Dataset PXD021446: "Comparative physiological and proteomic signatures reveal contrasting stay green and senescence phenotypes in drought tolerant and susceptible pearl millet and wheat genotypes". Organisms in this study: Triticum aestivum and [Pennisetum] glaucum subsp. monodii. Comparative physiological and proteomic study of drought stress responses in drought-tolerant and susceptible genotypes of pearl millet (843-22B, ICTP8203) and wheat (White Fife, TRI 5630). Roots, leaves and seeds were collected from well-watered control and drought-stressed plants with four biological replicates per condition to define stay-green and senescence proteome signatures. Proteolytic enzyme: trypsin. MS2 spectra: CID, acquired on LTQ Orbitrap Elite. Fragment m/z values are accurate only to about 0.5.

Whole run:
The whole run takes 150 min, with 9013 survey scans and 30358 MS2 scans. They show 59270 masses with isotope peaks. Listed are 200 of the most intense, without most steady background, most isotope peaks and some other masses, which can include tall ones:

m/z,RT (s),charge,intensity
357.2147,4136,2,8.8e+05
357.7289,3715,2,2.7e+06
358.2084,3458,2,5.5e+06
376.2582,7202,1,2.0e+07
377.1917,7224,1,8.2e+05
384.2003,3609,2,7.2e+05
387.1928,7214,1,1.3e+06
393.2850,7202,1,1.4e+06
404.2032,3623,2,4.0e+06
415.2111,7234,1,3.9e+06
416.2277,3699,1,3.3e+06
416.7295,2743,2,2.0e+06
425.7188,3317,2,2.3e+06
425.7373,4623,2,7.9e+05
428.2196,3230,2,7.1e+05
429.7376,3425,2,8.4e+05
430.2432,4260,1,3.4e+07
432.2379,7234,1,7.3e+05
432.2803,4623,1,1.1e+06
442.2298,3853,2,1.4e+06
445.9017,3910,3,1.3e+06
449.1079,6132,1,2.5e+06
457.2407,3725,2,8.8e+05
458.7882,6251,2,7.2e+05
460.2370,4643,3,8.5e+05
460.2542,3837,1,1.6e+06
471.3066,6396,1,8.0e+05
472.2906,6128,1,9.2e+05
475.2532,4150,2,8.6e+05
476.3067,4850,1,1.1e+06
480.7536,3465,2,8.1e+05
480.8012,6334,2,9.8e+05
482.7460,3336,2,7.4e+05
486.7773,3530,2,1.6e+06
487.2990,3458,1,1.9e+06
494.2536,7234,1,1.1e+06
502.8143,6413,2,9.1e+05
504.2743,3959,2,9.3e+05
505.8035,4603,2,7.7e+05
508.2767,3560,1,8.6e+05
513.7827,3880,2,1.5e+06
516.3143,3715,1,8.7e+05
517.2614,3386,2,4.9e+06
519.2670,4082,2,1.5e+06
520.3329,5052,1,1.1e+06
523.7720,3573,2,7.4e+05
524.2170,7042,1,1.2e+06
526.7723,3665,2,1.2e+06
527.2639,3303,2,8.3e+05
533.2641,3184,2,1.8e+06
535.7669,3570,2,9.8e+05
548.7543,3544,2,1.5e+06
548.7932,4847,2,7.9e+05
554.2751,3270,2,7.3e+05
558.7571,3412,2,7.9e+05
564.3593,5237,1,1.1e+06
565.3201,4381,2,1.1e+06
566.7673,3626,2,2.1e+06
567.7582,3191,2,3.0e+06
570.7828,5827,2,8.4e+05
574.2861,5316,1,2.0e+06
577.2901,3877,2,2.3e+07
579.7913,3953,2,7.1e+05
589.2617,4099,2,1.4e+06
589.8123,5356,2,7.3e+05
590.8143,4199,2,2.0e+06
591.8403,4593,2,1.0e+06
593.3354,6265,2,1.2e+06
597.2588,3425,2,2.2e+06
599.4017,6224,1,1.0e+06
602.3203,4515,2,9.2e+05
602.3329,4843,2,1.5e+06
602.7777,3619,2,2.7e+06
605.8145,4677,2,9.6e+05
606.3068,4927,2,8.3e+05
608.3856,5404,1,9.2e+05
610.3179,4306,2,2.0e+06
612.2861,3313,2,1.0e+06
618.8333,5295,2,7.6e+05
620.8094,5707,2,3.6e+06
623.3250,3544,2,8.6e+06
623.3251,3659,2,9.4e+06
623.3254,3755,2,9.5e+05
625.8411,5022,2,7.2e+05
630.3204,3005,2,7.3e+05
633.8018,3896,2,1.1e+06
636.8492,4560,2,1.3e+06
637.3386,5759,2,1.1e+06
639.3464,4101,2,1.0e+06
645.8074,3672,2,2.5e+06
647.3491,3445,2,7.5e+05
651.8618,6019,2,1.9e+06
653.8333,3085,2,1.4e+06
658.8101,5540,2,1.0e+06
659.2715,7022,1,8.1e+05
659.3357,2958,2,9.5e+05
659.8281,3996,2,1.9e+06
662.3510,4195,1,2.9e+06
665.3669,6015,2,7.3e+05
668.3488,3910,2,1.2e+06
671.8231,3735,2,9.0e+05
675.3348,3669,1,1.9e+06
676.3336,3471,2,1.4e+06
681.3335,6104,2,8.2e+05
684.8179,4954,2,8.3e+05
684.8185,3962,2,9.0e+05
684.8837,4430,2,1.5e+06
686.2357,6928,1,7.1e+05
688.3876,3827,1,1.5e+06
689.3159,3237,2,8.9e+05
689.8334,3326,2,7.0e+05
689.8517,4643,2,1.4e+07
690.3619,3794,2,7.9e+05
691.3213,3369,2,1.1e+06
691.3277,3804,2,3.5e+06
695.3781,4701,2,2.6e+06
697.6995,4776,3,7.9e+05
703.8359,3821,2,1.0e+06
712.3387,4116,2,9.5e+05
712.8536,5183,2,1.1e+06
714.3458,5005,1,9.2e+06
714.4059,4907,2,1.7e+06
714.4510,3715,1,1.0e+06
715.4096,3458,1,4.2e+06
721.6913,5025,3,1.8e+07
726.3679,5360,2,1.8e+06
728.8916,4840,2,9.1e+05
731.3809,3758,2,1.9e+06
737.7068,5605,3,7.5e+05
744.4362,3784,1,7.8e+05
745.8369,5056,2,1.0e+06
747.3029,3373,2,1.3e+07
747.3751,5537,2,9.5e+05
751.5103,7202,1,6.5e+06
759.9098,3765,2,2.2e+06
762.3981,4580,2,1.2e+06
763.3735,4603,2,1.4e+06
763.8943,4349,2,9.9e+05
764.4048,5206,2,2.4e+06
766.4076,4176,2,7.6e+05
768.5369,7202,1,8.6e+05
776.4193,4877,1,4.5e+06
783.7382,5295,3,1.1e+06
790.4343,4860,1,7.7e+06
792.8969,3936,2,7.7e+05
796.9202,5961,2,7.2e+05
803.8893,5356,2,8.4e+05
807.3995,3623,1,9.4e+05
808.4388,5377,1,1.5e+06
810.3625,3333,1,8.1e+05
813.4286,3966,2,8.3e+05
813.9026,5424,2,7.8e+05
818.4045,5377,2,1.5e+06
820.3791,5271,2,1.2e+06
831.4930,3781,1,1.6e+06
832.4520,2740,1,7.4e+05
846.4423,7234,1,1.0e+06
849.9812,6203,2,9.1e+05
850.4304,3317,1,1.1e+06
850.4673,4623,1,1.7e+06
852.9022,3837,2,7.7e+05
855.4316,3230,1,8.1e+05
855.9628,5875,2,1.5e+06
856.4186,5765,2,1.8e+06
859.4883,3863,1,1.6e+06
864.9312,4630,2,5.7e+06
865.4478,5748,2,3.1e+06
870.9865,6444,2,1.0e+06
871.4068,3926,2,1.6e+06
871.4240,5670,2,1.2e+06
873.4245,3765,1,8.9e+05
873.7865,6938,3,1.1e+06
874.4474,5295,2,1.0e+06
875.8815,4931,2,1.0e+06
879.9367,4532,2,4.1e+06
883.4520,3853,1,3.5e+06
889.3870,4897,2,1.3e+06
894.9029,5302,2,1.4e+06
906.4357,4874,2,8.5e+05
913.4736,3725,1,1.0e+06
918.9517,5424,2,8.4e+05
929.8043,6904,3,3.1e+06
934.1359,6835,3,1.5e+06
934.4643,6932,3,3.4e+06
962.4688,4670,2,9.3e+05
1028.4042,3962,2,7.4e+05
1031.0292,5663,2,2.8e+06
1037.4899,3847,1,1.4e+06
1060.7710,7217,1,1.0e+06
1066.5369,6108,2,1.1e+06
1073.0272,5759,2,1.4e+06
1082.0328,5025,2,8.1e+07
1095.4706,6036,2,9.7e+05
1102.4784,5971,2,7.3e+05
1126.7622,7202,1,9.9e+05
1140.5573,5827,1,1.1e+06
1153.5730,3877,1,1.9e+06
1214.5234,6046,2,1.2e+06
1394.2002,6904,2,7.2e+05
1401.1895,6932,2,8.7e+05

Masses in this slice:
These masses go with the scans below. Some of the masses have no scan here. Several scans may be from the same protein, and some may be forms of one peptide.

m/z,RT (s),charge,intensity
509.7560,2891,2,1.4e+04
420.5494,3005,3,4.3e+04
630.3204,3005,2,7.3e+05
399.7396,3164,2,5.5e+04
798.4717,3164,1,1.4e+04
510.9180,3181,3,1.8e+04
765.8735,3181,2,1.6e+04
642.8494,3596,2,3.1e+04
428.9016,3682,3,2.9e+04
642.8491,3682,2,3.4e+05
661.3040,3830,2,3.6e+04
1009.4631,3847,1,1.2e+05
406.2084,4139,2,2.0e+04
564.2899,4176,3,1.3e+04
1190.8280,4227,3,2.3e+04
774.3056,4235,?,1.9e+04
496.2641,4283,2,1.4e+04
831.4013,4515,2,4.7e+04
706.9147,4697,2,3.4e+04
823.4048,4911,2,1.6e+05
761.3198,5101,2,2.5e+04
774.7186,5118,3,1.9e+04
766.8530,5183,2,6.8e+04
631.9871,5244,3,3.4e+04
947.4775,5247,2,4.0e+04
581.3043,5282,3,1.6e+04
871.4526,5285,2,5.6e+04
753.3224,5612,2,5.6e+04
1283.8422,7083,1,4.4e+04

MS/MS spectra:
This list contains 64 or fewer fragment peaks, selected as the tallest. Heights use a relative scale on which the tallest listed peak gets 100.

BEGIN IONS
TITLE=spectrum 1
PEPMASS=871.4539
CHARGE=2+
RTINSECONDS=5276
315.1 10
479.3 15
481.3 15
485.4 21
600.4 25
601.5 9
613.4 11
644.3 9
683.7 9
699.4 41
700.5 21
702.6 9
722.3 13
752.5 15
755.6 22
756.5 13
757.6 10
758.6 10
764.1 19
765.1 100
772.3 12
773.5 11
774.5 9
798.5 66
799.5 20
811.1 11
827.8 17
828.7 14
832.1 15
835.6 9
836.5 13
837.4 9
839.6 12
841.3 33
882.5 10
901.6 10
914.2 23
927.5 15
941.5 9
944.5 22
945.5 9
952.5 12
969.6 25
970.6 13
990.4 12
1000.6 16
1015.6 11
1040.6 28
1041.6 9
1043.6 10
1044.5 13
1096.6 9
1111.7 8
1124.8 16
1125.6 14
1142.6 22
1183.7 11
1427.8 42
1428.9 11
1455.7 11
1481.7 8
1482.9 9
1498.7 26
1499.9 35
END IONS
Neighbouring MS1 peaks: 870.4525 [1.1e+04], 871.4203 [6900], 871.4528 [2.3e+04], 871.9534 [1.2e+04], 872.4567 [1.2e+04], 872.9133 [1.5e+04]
Fragment annotation: -
Suggested sequence: unknown

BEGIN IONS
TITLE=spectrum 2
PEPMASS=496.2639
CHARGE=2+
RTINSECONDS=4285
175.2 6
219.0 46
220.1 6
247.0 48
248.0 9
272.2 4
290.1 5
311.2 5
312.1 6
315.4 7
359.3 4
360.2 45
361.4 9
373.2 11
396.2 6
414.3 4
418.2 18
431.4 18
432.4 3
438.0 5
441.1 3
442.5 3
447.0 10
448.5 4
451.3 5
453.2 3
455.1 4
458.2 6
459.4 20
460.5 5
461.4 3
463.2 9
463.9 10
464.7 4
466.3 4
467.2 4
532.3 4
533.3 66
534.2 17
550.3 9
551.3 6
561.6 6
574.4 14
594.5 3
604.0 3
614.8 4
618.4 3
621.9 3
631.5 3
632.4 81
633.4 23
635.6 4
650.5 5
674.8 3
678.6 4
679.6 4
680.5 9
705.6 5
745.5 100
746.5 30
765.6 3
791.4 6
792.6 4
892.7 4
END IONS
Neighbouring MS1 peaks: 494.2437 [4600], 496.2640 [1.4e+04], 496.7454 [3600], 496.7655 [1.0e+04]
Fragment annotation: 175.2 (y1), 418.2 (y4), 533.3 (y5), 632.4 (y6), 745.5 (y7), 373.2 (y7(2+)), 447.0 (y8(2+)), 247.0 (b2), 360.2 (b3), 459.4 (b4), 574.4 (b5), 631.5 (b6), 272.2 (y2-H2O), 431.4 (a4), 460.5 (b4 iso1), 534.2 (y5 iso1), 633.4 (y6 iso1), 746.5 (y7 iso1)
Suggested sequence: VFLVDGADR
Confidence: 0.99
Competing matches: -

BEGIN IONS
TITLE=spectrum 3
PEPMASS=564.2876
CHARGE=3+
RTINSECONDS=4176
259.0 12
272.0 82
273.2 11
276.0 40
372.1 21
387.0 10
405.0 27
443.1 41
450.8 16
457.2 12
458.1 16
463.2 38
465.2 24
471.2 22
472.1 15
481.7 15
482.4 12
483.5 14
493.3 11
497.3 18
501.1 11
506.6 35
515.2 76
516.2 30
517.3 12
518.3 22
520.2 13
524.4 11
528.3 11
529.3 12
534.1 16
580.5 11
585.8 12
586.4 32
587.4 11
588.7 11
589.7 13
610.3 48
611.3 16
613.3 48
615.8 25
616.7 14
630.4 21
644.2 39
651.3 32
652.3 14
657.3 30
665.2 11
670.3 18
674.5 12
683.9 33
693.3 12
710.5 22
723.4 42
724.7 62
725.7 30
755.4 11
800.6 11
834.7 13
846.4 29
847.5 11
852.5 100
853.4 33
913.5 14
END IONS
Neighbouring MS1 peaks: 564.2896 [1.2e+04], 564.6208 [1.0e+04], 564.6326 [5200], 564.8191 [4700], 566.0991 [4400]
Fragment annotation: 272.0 (y2), 387.0 (y3), 644.2 (y5), 846.4 (y7), 615.8 (y10(2+)), 651.3 (y11(2+)), 724.7 (y12(2+)), 524.4 (b9(2+)), 710.5 (b12(2+)), 372.1 (b3-H2O), 443.1 (b4-H2O), 847.5 (y7 iso1)
Suggested sequence: EIFALRDTTQEDPR
Confidence: 0.70
Competing matches: another sequence or form (prob. 0.30)

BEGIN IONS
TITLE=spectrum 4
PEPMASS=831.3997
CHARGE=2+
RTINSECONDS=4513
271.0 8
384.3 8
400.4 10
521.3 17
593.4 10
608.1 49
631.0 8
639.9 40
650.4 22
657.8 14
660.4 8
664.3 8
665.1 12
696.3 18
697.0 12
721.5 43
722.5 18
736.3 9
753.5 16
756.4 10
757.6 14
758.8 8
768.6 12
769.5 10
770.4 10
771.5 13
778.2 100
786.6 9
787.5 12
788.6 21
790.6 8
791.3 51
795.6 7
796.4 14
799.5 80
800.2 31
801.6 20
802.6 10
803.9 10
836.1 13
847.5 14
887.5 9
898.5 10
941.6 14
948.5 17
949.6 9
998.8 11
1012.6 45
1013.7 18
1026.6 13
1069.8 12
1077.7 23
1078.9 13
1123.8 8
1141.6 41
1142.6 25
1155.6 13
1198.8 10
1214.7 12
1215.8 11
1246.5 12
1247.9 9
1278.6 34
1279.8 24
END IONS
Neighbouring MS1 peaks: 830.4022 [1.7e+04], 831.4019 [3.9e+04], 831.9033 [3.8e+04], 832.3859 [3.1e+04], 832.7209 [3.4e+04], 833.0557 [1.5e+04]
Fragment annotation: 593.4 (y5), 664.3 (y6), 721.5 (y7), 1012.6 (y9), 1141.6 (y10), 1278.6 (y11), 639.9 (y11(2+)), 753.5 (y13(2+)), 384.3 (b3), 521.3 (b4), 650.4 (b5), 941.6 (b7), 1069.8 (b9), 1123.8 (y10-H2O), 795.6 (b6-H2O), 796.4 (b6-NH3), 722.5 (y7 iso1), 1013.7 (y9 iso1), 1142.6 (y10 iso1), 1279.8 (y11 iso1)
Suggested sequence: (+43.01)-LNIHEYQGAELM(+15.99)GK
Confidence: 0.85
Competing matches: another sequence or form (prob. 0.15)

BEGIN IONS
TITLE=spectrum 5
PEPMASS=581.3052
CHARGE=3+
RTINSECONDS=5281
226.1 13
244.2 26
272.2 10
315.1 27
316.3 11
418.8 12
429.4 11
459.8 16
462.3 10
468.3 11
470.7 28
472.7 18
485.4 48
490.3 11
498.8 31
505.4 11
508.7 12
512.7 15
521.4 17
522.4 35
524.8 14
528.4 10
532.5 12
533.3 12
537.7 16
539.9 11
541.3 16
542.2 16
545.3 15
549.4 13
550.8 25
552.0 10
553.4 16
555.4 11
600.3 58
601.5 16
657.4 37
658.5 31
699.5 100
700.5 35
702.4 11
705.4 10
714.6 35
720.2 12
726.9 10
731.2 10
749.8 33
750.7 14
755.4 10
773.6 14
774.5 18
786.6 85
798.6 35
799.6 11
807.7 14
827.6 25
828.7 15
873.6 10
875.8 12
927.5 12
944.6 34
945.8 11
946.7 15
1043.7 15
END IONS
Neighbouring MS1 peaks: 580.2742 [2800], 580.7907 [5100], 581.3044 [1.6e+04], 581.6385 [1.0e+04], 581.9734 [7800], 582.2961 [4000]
Fragment annotation: 244.2 (y2), 315.1 (y3), 485.4 (y5), 600.3 (y6), 699.5 (y7), 786.6 (y15(2+)), 272.2 (b3), 702.4 (b7), 944.6 (b9), 472.7 (b9(2+)), 522.4 (b10(2+)), 714.6 (b14(2+)), 749.8 (b15(2+)), 468.3 (y5-NH3), 755.4 (b8-H2O), 798.6 (y8 or b16(2+)), 601.5 (y6 iso1), 700.5 (y7 iso1)
Suggested sequence: GITDEDAAK(+43.01)VVDGLAPK
Confidence: 0.90
Competing matches: -

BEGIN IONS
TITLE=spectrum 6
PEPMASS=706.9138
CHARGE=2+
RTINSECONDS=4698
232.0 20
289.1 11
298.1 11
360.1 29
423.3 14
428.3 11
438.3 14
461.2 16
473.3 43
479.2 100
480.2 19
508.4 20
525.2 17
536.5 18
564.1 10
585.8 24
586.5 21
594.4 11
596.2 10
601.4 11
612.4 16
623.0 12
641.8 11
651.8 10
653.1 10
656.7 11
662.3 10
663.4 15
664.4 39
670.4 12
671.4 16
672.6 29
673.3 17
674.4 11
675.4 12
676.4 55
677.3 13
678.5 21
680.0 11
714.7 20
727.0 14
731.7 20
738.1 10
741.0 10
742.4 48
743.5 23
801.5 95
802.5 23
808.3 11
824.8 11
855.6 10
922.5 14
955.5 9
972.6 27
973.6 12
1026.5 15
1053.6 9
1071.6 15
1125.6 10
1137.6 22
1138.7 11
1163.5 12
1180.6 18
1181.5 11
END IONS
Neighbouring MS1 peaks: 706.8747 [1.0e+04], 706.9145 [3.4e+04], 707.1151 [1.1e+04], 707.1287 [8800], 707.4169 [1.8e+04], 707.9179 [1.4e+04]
Fragment annotation: 232.0 (y2), 289.1 (y3), 360.1 (y4), 473.3 (y5), 586.5 (y6), 801.5 (y8), 972.6 (y9), 1071.6 (y10), 536.5 (y10(2+)), 585.8 (y11(2+)), 612.4 (b5), 1053.6 (b9), 955.5 (y9-NH3), 423.3 (b4-H2O), 594.4 (b5-H2O), 922.5 (b8-H2O), 802.5 (y8 iso1), 973.6 (y9 iso1)
Suggested sequence: EIVVK(+43.01)SQILAGGR
Confidence: 0.90
Competing matches: -

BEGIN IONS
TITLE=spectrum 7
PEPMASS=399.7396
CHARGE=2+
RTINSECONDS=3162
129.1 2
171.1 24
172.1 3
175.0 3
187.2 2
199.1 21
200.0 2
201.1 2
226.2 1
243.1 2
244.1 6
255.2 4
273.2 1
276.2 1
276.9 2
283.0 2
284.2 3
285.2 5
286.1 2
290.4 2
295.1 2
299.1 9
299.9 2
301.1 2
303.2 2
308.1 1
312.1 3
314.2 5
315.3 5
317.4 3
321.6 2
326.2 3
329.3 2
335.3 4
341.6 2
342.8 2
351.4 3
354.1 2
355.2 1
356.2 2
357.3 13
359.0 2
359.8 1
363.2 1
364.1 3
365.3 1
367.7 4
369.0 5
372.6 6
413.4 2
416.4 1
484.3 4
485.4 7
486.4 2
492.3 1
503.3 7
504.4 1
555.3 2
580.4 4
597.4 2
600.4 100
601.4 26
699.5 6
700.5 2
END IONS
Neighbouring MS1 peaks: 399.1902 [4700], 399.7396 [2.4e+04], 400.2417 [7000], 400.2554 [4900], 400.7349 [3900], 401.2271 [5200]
Relative to scan 5, the neutral mass is about 943.43 Da lighter. Shared peaks include scan 5's y2, y3, y5, y6 and y7.
Fragment annotation: 244.1 (y2), 315.3 (y3), 485.4 (y5), 243.1 (y5(2+)), 600.4 (y6), 699.5 (y7), 199.1 (b2), 314.2 (b3), 484.3 (b5), 555.3 (b6), 171.1 (a2), 486.4 (y5 iso1), 601.4 (y6 iso1), 700.5 (y7 iso1)
Suggested sequence: VVDGLAPK
Confidence: 0.99
Competing matches: -

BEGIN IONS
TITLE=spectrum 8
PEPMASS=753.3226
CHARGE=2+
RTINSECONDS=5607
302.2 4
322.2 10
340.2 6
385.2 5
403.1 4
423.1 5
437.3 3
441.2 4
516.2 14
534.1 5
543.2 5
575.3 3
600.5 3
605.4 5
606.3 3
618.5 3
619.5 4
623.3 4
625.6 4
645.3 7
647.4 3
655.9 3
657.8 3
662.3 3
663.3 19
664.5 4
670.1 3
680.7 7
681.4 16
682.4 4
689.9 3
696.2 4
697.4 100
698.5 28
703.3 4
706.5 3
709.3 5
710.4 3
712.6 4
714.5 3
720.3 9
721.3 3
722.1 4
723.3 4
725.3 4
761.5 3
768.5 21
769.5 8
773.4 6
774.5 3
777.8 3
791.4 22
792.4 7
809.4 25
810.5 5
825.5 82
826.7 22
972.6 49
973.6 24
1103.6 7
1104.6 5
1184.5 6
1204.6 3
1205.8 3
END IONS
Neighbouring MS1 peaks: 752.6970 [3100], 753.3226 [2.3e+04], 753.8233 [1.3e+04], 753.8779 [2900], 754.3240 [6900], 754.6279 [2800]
Fragment annotation: 322.2 (y2), 437.3 (y3), 600.5 (y4), 697.4 (y5), 768.5 (y6), 825.5 (y7), 972.6 (y8), 1103.6 (y9), 1204.6 (y10), 302.2 (b3), 681.4 (b6), 809.4 (b8), 1184.5 (b11), 385.2 (b4-H2O), 516.2 (b5-H2O), 663.3 (b6-H2O), 720.3 (b7-H2O), 791.4 (b8-H2O), 664.5 (b6-H2O iso1), 682.4 (b6 iso1), 698.5 (y5 iso1), 721.3 (b7-H2O iso1), 769.5 (y6 iso1), 792.4 (b8-H2O iso1), 810.5 (b8 iso1), 973.6 (y8 iso1), 1104.6 (y9 iso1)
Suggested sequence: DGETMFGAPYDFR
Confidence: 0.99
Competing matches: -

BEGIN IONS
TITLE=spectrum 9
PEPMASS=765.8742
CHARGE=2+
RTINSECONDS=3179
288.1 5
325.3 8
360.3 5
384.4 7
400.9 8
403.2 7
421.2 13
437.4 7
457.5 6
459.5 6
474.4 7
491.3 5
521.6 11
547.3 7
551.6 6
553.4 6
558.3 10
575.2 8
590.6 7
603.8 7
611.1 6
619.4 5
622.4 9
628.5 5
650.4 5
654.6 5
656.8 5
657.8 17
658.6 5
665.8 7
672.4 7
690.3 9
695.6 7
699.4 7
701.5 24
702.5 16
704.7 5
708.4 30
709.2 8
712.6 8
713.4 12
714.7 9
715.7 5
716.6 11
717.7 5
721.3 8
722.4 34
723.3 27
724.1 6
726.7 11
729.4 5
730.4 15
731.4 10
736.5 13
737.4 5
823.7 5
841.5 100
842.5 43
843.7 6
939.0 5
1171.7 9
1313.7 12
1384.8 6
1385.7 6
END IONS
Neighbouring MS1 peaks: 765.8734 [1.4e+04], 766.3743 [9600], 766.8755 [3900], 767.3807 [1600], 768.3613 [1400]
Fragment annotation: 360.3 (y4), 841.5 (y8), 421.2 (y8(2+)), 708.4 (y13(2+)), 575.2 (b5), 690.3 (b6), 1171.7 (b10), 1313.7 (b12), 1384.8 (b13), 823.7 (y8-H2O), 558.3 (b5-NH3), 672.4 (b6-H2O), 547.3 (a5), 657.8 (y12(2+) or b12(2+)), 842.5 (y8 iso1), 1385.7 (b13 iso1)
Suggested sequence: DTTQEDPREVAAAK
Confidence: 0.99
Competing matches: -

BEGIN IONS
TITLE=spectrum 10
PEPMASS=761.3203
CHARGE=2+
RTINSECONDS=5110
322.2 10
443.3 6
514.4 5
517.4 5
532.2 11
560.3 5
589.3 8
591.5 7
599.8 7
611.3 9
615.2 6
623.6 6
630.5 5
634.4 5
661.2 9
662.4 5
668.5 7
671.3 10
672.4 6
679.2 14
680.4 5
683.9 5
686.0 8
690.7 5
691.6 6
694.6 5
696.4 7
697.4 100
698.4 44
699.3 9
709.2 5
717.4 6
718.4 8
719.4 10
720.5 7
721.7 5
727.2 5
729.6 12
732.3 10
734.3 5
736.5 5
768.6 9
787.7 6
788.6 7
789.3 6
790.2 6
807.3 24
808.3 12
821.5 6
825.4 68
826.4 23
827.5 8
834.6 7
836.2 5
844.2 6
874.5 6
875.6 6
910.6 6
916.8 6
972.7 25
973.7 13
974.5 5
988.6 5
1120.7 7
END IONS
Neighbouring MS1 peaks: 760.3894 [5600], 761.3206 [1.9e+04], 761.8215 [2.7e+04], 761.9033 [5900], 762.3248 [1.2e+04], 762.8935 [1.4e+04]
Compared with scan 8, this peptide measures about 16.00 Da heavier. The peaks in common include scan 8's y2, y6 and y8.
Fragment annotation: 322.2 (y2), 768.6 (y6), 972.7 (y8), 611.3 (y10(2+)), 532.2 (b5-H2O), 679.2 (b6-H2O), 736.5 (b7-H2O), 807.3 (b8-H2O), 697.4 (y5 or b6), 825.4 (y7 or b8), 808.3 (b8-H2O iso1), 973.7 (y8 iso1)
Suggested sequence: DGETM(+15.99)FGAPYDFR
Confidence: 0.99
Competing matches: -

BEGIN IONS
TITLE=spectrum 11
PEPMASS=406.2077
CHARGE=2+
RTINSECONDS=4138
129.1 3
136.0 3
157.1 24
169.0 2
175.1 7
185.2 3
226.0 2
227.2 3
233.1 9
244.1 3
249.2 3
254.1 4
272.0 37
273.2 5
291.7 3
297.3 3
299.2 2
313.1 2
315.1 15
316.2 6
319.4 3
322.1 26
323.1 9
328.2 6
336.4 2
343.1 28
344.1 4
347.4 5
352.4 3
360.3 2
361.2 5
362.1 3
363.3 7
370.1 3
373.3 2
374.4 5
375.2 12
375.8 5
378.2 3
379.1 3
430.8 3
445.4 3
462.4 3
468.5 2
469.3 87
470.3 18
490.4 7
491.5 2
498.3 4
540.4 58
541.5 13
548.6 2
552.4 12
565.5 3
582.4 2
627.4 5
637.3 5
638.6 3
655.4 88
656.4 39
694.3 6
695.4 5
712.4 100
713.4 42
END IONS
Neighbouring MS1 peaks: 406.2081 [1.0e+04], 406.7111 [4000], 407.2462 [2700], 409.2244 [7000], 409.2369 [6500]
Fragment annotation: 175.1 (y1), 322.1 (y2), 469.3 (y3), 540.4 (y4), 655.4 (y5), 712.4 (y6), 157.1 (b2), 272.0 (b3), 343.1 (b4), 254.1 (b3-H2O), 129.1 (a2), 244.1 (a3), 315.1 (a4), 470.3 (y3 iso1), 541.5 (y4 iso1), 656.4 (y5 iso1), 713.4 (y6 iso1)
Suggested sequence: VGDAFFR
Confidence: 0.99
Competing matches: -

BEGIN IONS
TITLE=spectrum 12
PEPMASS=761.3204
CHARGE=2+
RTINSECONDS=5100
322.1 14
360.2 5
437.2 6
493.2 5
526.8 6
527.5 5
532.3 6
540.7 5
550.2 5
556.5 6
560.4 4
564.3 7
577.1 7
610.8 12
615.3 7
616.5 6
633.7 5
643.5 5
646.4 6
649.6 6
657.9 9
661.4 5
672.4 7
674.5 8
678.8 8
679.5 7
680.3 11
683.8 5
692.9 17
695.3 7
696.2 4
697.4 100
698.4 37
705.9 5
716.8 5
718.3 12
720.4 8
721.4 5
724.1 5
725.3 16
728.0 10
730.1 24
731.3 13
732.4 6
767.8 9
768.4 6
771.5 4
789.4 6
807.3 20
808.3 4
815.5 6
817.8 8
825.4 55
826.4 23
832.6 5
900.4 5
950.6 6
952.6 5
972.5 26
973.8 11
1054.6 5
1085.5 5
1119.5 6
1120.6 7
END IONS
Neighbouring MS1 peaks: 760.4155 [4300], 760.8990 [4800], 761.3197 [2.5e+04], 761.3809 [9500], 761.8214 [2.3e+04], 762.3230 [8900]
The same precursor as scan 10 and at about the same time. Shared peaks include that scan's y2, y6, y8 and y10(2+).
Fragment annotation: 322.1 (y2), 437.2 (y3), 697.4 (y5), 768.4 (y6), 825.4 (y7), 972.5 (y8), 1119.5 (y9), 610.8 (y10(2+)), 550.2 (b5), 1085.5 (b10), 532.3 (b5-H2O), 807.3 (b8-H2O), 680.3 (y5-NH3 or b6-NH3), 698.4 (y5 iso1), 808.3 (b8-H2O iso1), 826.4 (y7 iso1)
Suggested sequence: DGETM(+15.99)FGAPYDFR
Confidence: 0.99
Competing matches: -

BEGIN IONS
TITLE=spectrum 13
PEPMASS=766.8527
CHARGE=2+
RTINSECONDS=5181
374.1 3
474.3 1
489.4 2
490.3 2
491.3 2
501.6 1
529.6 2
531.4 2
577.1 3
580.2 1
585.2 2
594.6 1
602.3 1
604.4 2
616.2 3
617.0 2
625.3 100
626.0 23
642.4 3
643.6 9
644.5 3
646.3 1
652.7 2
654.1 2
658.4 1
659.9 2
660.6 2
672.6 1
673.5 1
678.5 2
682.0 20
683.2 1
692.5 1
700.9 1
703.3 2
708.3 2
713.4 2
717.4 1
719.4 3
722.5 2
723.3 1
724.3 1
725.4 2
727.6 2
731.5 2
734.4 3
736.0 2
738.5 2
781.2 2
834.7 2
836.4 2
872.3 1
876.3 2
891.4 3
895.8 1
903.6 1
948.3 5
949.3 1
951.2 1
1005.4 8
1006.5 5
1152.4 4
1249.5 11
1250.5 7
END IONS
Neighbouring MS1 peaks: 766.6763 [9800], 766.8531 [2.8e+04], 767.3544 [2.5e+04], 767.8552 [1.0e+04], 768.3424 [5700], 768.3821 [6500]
Fragment annotation: 374.1 (y4), 604.4 (y6), 719.4 (y7), 891.4 (y9), 948.3 (y10), 1005.4 (y11), 1152.4 (y12), 1249.5 (y13), 625.3 (y13(2+)), 682.0 (y14(2+)), 585.2 (b6), 642.4 (b7), 949.3 (y10 iso1), 1006.5 (y11 iso1), 1250.5 (y13 iso1)
Suggested sequence: GLLPFGGGDDDDAGAR
Confidence: 0.99
Competing matches: -

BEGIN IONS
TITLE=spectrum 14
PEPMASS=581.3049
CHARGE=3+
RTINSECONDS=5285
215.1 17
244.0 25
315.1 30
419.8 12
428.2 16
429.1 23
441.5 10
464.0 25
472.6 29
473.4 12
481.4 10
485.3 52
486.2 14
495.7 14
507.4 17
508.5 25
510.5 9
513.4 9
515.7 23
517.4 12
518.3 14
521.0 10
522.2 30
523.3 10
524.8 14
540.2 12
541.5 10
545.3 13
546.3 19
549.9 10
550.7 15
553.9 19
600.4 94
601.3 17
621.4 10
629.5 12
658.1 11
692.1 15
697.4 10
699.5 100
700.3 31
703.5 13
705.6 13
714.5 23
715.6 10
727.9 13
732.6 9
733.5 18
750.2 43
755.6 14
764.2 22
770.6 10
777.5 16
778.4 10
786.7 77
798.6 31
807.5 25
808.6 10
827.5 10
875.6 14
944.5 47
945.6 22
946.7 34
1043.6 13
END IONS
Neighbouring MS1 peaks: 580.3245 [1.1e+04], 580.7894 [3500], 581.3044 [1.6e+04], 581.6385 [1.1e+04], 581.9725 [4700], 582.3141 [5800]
Fragment annotation: -
Suggested sequence: unidentified

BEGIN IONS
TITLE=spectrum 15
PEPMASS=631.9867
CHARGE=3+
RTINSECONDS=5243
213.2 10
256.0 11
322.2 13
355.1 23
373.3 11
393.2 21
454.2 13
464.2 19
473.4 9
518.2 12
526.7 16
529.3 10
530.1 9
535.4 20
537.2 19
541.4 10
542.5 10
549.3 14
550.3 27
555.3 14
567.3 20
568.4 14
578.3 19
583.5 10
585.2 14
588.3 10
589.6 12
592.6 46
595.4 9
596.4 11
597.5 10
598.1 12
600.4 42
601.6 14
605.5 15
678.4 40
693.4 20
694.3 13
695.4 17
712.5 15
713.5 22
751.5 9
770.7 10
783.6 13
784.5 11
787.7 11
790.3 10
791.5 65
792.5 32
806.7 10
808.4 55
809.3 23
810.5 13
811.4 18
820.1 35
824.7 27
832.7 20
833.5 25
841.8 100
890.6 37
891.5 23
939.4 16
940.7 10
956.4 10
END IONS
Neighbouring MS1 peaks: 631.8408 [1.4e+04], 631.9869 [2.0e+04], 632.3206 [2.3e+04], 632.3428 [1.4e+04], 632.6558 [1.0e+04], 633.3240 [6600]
Fragment annotation: 322.2 (y2), 393.2 (y3), 464.2 (y4), 578.3 (y5), 693.4 (y6), 808.4 (y7), 841.8 (y15(2+)), 213.2 (b2), 541.4 (b6), 712.5 (b7), 751.5 (b14(2+)), 790.3 (y7-H2O), 592.6 (b11-H2O(2+)), 809.3 (y7 iso1)
Suggested sequence: LVAADAK(+43.01)LNFDDNAAFR
Confidence: 0.85
Competing matches: another sequence or form (prob. 0.15)

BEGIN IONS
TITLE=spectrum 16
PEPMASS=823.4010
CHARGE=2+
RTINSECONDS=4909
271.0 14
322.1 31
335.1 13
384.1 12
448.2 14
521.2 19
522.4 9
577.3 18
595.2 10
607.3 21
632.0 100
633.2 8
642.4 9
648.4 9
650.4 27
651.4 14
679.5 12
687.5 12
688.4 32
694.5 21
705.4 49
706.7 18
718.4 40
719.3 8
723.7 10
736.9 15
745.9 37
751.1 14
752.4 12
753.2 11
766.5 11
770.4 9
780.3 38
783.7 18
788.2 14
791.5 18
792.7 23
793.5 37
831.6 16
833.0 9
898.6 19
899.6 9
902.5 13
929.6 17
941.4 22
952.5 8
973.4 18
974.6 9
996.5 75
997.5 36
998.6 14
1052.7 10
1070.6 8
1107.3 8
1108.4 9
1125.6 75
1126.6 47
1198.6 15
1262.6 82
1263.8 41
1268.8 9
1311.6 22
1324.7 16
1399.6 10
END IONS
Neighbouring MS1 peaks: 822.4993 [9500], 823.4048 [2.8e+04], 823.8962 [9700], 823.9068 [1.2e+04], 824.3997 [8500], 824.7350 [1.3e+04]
Against scan 4, this peptide measures about 16.00 Da lighter. The peaks in common include scan 4's b3, b4, b5 and b7. Moved by the same mass: that scan's y5 to 577.3, y6 to 648.4, y7 to 705.4, y9 to 996.5, y10 to 1125.6.
Fragment annotation: 335.1 (y3), 448.2 (y4), 577.3 (y5), 648.4 (y6), 705.4 (y7), 996.5 (y9), 1125.6 (y10), 1262.6 (y11), 632.0 (y11(2+)), 688.4 (y12(2+)), 384.1 (b3), 521.2 (b4), 650.4 (b5), 941.4 (b7), 1198.6 (b10), 1311.6 (b11), 522.4 (b4 iso1), 651.4 (b5 iso1), 997.5 (y9 iso1), 1126.6 (y10 iso1), 1263.8 (y11 iso1)
Suggested sequence: (+43.01)-LNIHEYQGAELMGK
Confidence: 0.75
Competing matches: another sequence or form (prob. 0.25)

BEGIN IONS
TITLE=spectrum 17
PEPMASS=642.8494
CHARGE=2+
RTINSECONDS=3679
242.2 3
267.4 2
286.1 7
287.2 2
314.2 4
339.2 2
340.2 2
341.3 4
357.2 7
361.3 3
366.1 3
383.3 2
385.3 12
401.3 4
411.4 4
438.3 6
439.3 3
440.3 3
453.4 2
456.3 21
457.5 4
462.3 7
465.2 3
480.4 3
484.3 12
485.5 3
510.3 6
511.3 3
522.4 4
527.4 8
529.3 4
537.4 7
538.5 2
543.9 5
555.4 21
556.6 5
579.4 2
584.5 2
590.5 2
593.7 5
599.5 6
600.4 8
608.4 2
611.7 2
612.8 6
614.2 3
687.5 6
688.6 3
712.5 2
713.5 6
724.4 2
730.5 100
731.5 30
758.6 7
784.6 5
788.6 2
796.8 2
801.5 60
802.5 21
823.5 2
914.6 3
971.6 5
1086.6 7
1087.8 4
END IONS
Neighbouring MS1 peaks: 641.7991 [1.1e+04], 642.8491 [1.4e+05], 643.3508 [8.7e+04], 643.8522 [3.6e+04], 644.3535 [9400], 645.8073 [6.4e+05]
Relative to scan 7, the neutral mass is about 486.22 Da heavier. Shared peaks include scan 7's b3, b5 and b6. Shifted by that mass: that scan's y2 to 730.5 (y6 here), y3 to 801.5 (y7 here), y5 to 971.6 (y9 here), y6 to 1086.6 (y10 here).
Fragment annotation: 361.3 (y3), 462.3 (y4), 730.5 (y6), 801.5 (y7), 401.3 (y7(2+)), 914.6 (y8), 971.6 (y9), 1086.6 (y10), 314.2 (b3), 484.3 (b5), 555.4 (b6), 823.5 (b8), 713.5 (y6-NH3), 537.4 (b6-H2O), 456.3 (a5), 527.4 (a6), 485.5 (b5 iso1), 538.5 (b6-H2O iso1), 556.6 (b6 iso1), 731.5 (y6 iso1), 802.5 (y7 iso1)
Suggested sequence: VVDGLAPK(+43.01)TADR
Confidence: 0.85
Competing matches: another sequence or form (prob. 0.15)

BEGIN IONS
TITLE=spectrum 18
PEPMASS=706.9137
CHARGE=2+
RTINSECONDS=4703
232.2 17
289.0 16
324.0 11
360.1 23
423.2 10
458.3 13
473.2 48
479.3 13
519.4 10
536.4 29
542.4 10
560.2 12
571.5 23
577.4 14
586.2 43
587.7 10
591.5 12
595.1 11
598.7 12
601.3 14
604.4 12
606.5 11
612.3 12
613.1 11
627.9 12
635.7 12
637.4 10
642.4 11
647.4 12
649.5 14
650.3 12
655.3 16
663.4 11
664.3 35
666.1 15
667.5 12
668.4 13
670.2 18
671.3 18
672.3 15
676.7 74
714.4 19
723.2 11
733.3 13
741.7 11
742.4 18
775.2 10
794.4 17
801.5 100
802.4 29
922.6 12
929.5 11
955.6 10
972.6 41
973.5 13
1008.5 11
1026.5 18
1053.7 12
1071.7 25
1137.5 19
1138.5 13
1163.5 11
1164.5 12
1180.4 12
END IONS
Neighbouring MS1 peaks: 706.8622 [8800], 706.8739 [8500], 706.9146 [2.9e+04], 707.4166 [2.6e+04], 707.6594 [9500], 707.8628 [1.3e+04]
The same precursor as scan 6 and at about the same time. Shared peaks include that scan's y3, y4, y5, y6, y8, y9, y10 and y10(2+).
Fragment annotation: 232.2 (y2), 289.0 (y3), 360.1 (y4), 473.2 (y5), 586.2 (y6), 714.4 (y7), 801.5 (y8), 972.6 (y9), 1071.7 (y10), 536.4 (y10(2+)), 642.4 (y12(2+)), 612.3 (b5), 1053.7 (b9), 324.0 (b3-H2O), 423.2 (b4-H2O), 922.6 (b8-H2O), 802.4 (y8 iso1), 973.5 (y9 iso1)
Suggested sequence: EIVVK(+43.01)SQILAGGR
Confidence: 0.90
Competing matches: -

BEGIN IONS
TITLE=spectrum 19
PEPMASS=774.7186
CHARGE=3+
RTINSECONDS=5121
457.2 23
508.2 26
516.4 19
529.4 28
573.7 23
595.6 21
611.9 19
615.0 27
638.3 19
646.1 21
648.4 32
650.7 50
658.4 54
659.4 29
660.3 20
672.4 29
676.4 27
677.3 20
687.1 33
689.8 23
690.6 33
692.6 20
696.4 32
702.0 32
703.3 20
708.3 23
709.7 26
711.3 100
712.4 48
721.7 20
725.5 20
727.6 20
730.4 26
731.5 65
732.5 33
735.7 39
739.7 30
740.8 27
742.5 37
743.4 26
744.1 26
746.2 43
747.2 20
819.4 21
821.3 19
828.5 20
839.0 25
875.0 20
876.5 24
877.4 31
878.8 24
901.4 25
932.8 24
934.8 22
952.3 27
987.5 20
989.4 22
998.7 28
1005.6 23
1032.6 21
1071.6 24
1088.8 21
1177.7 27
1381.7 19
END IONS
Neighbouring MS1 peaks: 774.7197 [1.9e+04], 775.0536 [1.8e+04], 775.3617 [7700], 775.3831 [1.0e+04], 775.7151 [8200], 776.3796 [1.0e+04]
Fragment annotation: 648.4 (y6), 876.5 (y8), 1005.6 (y9), 1177.7 (y11), 646.1 (y12(2+)), 1032.6 (b9), 573.7 (b10(2+)), 1088.8 (b20(2+)), 987.5 (y9-H2O), 901.4 (b8-H2O), 615.0 (b11-H2O(2+))
Suggested sequence: ILK(+43.01)ESGM(+15.99)TLITAEDLDDAAEK
Confidence: 0.15
Competing matches: (+43.01)-ILKESGM(+15.99)TLITAEDLDDAAEK (prob. 0.15); another sequence or form (prob. 0.70)
Positional isomers that this scan does not fully resolve.

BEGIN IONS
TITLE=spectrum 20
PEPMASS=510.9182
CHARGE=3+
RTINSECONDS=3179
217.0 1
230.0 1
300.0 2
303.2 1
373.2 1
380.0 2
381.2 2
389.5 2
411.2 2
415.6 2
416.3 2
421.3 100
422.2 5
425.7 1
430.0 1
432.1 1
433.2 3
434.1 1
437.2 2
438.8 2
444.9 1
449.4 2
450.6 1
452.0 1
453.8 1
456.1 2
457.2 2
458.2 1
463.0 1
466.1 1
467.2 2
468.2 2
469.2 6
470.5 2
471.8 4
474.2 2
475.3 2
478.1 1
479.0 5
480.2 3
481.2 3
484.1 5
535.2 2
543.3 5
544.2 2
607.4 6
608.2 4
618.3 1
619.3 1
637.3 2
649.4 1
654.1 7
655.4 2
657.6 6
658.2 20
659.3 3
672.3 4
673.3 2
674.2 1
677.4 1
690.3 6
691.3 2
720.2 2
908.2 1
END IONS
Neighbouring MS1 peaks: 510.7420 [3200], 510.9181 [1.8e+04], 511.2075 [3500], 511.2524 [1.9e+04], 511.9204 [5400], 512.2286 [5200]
Fragment annotation: 421.3 (y8(2+)), 479.0 (y9(2+)), 543.3 (y10(2+)), 607.4 (y11(2+)), 658.2 (y12(2+)), 690.3 (b6), 672.3 (b6-H2O), 673.3 (b6-H2O iso1), 691.3 (b6 iso1)
Suggested sequence: DTTQEDPREVAAAK
Confidence: 0.99
Competing matches: -

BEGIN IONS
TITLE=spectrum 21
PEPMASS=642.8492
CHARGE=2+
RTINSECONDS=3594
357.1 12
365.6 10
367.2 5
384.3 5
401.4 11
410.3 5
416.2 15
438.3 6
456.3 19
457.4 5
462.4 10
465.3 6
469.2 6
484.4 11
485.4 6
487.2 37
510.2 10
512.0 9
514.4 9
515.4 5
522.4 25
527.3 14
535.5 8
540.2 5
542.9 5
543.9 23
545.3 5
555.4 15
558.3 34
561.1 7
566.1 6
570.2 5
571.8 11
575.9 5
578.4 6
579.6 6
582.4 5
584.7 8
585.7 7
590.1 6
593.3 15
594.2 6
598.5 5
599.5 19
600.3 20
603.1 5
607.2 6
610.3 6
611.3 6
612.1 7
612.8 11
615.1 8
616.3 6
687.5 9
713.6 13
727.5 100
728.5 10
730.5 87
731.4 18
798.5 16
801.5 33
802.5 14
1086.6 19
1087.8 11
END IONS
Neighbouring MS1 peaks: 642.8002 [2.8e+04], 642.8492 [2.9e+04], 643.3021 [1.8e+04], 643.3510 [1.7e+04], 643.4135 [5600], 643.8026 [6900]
The same precursor as scan 17. Recurring here: that scan's b5, b6, y4, y6, y7, y7(2+) and y10.
Fragment annotation: 462.4 (y4), 730.5 (y6), 801.5 (y7), 401.4 (y7(2+)), 1086.6 (y10), 543.9 (y10(2+)), 593.3 (y11(2+)), 484.4 (b5), 555.4 (b6), 456.3 (a5), 731.4 (y6 iso1), 802.5 (y7 iso1)
Suggested sequence: VVDGLAPK(+43.01)TADR
Confidence: 0.85
Competing matches: another sequence or form (prob. 0.15)

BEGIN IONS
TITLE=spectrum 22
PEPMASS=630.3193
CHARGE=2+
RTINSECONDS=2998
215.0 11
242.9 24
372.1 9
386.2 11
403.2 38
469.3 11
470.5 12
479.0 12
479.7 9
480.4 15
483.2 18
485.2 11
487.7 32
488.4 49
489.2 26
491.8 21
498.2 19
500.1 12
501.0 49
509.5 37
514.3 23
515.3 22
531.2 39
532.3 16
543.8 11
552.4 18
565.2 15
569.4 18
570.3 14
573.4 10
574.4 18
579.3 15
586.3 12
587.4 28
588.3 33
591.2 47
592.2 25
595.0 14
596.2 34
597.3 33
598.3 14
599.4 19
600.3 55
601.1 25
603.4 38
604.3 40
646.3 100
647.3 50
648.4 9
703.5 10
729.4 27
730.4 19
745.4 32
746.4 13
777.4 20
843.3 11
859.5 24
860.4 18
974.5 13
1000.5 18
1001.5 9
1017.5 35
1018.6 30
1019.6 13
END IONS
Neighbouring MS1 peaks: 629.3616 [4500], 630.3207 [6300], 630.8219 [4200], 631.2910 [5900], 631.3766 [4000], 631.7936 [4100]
Fragment annotation: 403.2 (y3), 531.2 (y4), 646.3 (y5), 745.4 (y6), 859.5 (y7), 1017.5 (y9), 509.5 (y9(2+)), 729.4 (b7), 386.2 (y3-NH3), 514.3 (y4-NH3), 1000.5 (y9-NH3), 498.2 (b5-NH3), 586.3 (a6), 532.3 (y4 iso1), 647.3 (y5 iso1), 746.4 (y6 iso1), 1001.5 (y9-NH3 iso1)
Suggested sequence: LEGTNVDQGK(+43.01)R
Confidence: 0.90
Competing matches: -

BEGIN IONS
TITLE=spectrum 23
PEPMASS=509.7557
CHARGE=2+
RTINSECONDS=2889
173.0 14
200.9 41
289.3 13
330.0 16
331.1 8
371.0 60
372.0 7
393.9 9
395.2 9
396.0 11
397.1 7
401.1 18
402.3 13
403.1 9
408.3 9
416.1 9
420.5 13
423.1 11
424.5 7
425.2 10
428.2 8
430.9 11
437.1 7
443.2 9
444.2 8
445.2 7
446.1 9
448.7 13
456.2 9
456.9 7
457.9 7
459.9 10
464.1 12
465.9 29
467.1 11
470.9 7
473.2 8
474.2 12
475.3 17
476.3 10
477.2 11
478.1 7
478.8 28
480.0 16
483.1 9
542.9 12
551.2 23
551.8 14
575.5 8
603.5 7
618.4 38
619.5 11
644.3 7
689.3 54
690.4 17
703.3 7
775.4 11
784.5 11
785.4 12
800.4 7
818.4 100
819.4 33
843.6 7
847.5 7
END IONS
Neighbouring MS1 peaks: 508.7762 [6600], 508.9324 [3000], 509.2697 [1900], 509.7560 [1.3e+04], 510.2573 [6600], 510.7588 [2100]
Fragment annotation: 289.3 (y3), 402.3 (y4), 618.4 (y6), 689.3 (y7), 818.4 (y8), 474.2 (y9(2+)), 200.9 (b2), 330.0 (b3), 401.1 (b4), 800.4 (y8-H2O), 173.0 (a2), 619.5 (y6 iso1), 690.4 (y7 iso1), 819.4 (y8 iso1)
Suggested sequence: AEEAESLAAK
Confidence: 0.99
Competing matches: -

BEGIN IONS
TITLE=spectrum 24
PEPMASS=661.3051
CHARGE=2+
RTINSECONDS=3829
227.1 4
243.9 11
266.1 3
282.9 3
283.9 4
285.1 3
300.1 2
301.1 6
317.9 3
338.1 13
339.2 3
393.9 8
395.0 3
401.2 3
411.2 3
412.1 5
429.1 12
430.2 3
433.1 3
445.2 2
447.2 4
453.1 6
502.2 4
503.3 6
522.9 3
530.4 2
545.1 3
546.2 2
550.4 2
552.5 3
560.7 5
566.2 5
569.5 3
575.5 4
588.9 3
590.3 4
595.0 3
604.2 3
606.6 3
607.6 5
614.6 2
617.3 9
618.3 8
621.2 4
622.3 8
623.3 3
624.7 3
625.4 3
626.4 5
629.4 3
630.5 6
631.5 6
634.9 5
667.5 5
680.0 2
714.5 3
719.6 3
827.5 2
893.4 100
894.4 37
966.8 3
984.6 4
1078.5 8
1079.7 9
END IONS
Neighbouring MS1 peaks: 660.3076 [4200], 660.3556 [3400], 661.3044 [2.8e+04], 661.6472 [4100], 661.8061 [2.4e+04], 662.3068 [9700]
Fragment annotation: 338.1 (y2), 453.1 (y3), 566.2 (y4), 893.4 (y7), 447.2 (y7(2+)), 1078.5 (y9), 243.9 (b2), 301.1 (b3), 429.1 (b4), 227.1 (b2-NH3), 411.2 (b4-H2O), 412.1 (b4-NH3), 401.2 (a4), 430.2 (b4 iso1), 894.4 (y7 iso1)
Suggested sequence: DQGQPETLDYR
Confidence: 0.99
Competing matches: -

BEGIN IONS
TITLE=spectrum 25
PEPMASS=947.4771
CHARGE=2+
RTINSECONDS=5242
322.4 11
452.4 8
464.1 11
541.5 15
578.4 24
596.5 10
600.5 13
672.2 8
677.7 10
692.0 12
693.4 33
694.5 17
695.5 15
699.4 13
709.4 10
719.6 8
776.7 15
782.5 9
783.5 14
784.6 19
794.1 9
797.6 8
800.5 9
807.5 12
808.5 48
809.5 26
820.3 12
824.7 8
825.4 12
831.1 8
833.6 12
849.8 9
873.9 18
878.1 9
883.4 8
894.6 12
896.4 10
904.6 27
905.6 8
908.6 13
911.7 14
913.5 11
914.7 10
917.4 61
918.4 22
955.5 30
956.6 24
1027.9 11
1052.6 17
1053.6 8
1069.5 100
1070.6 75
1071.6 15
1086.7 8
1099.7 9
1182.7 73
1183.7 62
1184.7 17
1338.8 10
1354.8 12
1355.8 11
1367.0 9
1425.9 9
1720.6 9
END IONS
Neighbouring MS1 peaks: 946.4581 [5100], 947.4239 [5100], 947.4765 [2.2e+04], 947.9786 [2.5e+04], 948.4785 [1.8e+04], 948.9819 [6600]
The same neutral mass as scan 15, in a different charge state and at about the same time. Recurring here: scan 15's b6, y2, y4, y5, y6 and y7.
Fragment annotation: 322.4 (y2), 464.1 (y4), 578.4 (y5), 693.4 (y6), 808.5 (y7), 955.5 (y8), 1069.5 (y9), 1182.7 (y10), 677.7 (y11(2+)), 541.5 (b6), 825.4 (b8), 1086.7 (b10), 1052.6 (y9-NH3), 452.4 (b5-H2O), 807.5 (b8-H2O), 809.5 (y7 iso1), 1053.6 (y9-NH3 iso1), 1070.6 (y9 iso1), 1183.7 (y10 iso1)
Suggested sequence: LVAADAK(+43.01)LNFDDNAAFR
Confidence: 0.90
Competing matches: -

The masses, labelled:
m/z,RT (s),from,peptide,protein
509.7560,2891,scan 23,AEEAESLAAK,"Succinate--CoA ligase [ADP-forming] subunit beta, mitochondrial (A0A9R1I989)"
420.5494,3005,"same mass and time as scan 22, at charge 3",LEGTNVDQGK(+43.01)R,"Succinate--CoA ligase [ADP-forming] subunit beta, mitochondrial (A0A9R1I989)"
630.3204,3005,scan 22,LEGTNVDQGK(+43.01)R,"Succinate--CoA ligase [ADP-forming] subunit beta, mitochondrial (A0A9R1I989)"
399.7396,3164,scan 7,VVDGLAPK,"Succinate--CoA ligase [ADP-forming] subunit beta, mitochondrial (A0A9R1I989)"
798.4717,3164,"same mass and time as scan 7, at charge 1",VVDGLAPK,"Succinate--CoA ligase [ADP-forming] subunit beta, mitochondrial (A0A9R1I989)"
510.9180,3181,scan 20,DTTQEDPREVAAAK,"Succinate--CoA ligase [ADP-forming] subunit beta, mitochondrial (A0A9R1I989)"
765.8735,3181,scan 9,DTTQEDPREVAAAK,"Succinate--CoA ligase [ADP-forming] subunit beta, mitochondrial (A0A9R1I989)"
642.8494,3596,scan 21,VVDGLAPK(+43.01)TADR,"Succinate--CoA ligase [ADP-forming] subunit beta, mitochondrial (A0A9R1I989)"
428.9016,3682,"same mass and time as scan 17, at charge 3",VVDGLAPK(+43.01)TADR,"Succinate--CoA ligase [ADP-forming] subunit beta, mitochondrial (A0A9R1I989)"
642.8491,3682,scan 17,VVDGLAPK(+43.01)TADR,"Succinate--CoA ligase [ADP-forming] subunit beta, mitochondrial (A0A9R1I989)"
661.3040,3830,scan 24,DQGQPETLDYR,inorganic diphosphatase (A0A9R1L7T6)
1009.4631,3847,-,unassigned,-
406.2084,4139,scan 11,VGDAFFR,Lecithin-cholesterol acyltransferase-like 1 (A0A9R1FUE4)
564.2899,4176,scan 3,EIFALRDTTQEDPR (uncertain),"Succinate--CoA ligase [ADP-forming] subunit beta, mitochondrial (A0A9R1I989), if the peptide is right"
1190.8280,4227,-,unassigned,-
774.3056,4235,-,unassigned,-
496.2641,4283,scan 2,VFLVDGADR,inorganic diphosphatase (A0A9R1L7T6)
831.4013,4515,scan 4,(+43.01)-LNIHEYQGAELM(+15.99)GK,"Succinate--CoA ligase [ADP-forming] subunit beta, mitochondrial (A0A9R1I989)"
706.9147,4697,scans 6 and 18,EIVVK(+43.01)SQILAGGR,"Succinate--CoA ligase [ADP-forming] subunit beta, mitochondrial (A0A9R1I989)"
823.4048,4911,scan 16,(+43.01)-LNIHEYQGAELMGK (uncertain),"Succinate--CoA ligase [ADP-forming] subunit beta, mitochondrial (A0A9R1I989), if the peptide is right"
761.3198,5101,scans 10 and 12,DGETM(+15.99)FGAPYDFR,Lecithin-cholesterol acyltransferase-like 1 (A0A9R1FUE4)
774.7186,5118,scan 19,ILK(+43.01)ESGM(+15.99)TLITAEDLDDAAEK (only a guess),"Succinate--CoA ligase [ADP-forming] subunit beta, mitochondrial (A0A9R1I989), if the peptide is right"
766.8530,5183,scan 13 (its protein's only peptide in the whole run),GLLPFGGGDDDDAGAR,PGG domain-containing protein (A0A9R1DYC7) (rests on one peptide)
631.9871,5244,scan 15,LVAADAK(+43.01)LNFDDNAAFR,"Succinate--CoA ligase [ADP-forming] subunit beta, mitochondrial (A0A9R1I989)"
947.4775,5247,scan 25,LVAADAK(+43.01)LNFDDNAAFR,"Succinate--CoA ligase [ADP-forming] subunit beta, mitochondrial (A0A9R1I989)"
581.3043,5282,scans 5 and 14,GITDEDAAK(+43.01)VVDGLAPK,"Succinate--CoA ligase [ADP-forming] subunit beta, mitochondrial (A0A9R1I989)"
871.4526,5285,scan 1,unassigned,-
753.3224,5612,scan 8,DGETMFGAPYDFR,Lecithin-cholesterol acyltransferase-like 1 (A0A9R1FUE4)
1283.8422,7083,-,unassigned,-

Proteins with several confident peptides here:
- Scans 2 and 24: 2 peptides of inorganic diphosphatase (CFC21_084689, A0A9R1L7T6, Triticum aestivum). These scans cover residues 56-75 of its 287 residues.
- Scans 4, 5, 6, 7, 9, 15, 17, 18, 20, 21, 22, 23 and 25: 9 peptides of Succinate--CoA ligase [ADP-forming] subunit beta, mitochondrial (CFC21_083678, A0A9R1I989, Triticum aestivum). These scans cover residues 28-41, 71-83, 101-110, 189-209, 244-260, 269-282 and 384-394 of its 422 residues. Scans 3, 16 and 19 may belong here too.
- Scans 8, 10, 11 and 12: 2 peptides of Lecithin-cholesterol acyltransferase-like 1 (CFC21_046128, A0A9R1FUE4, Triticum aestivum). These scans cover residues 190-202 and 214-220 of its 462 residues.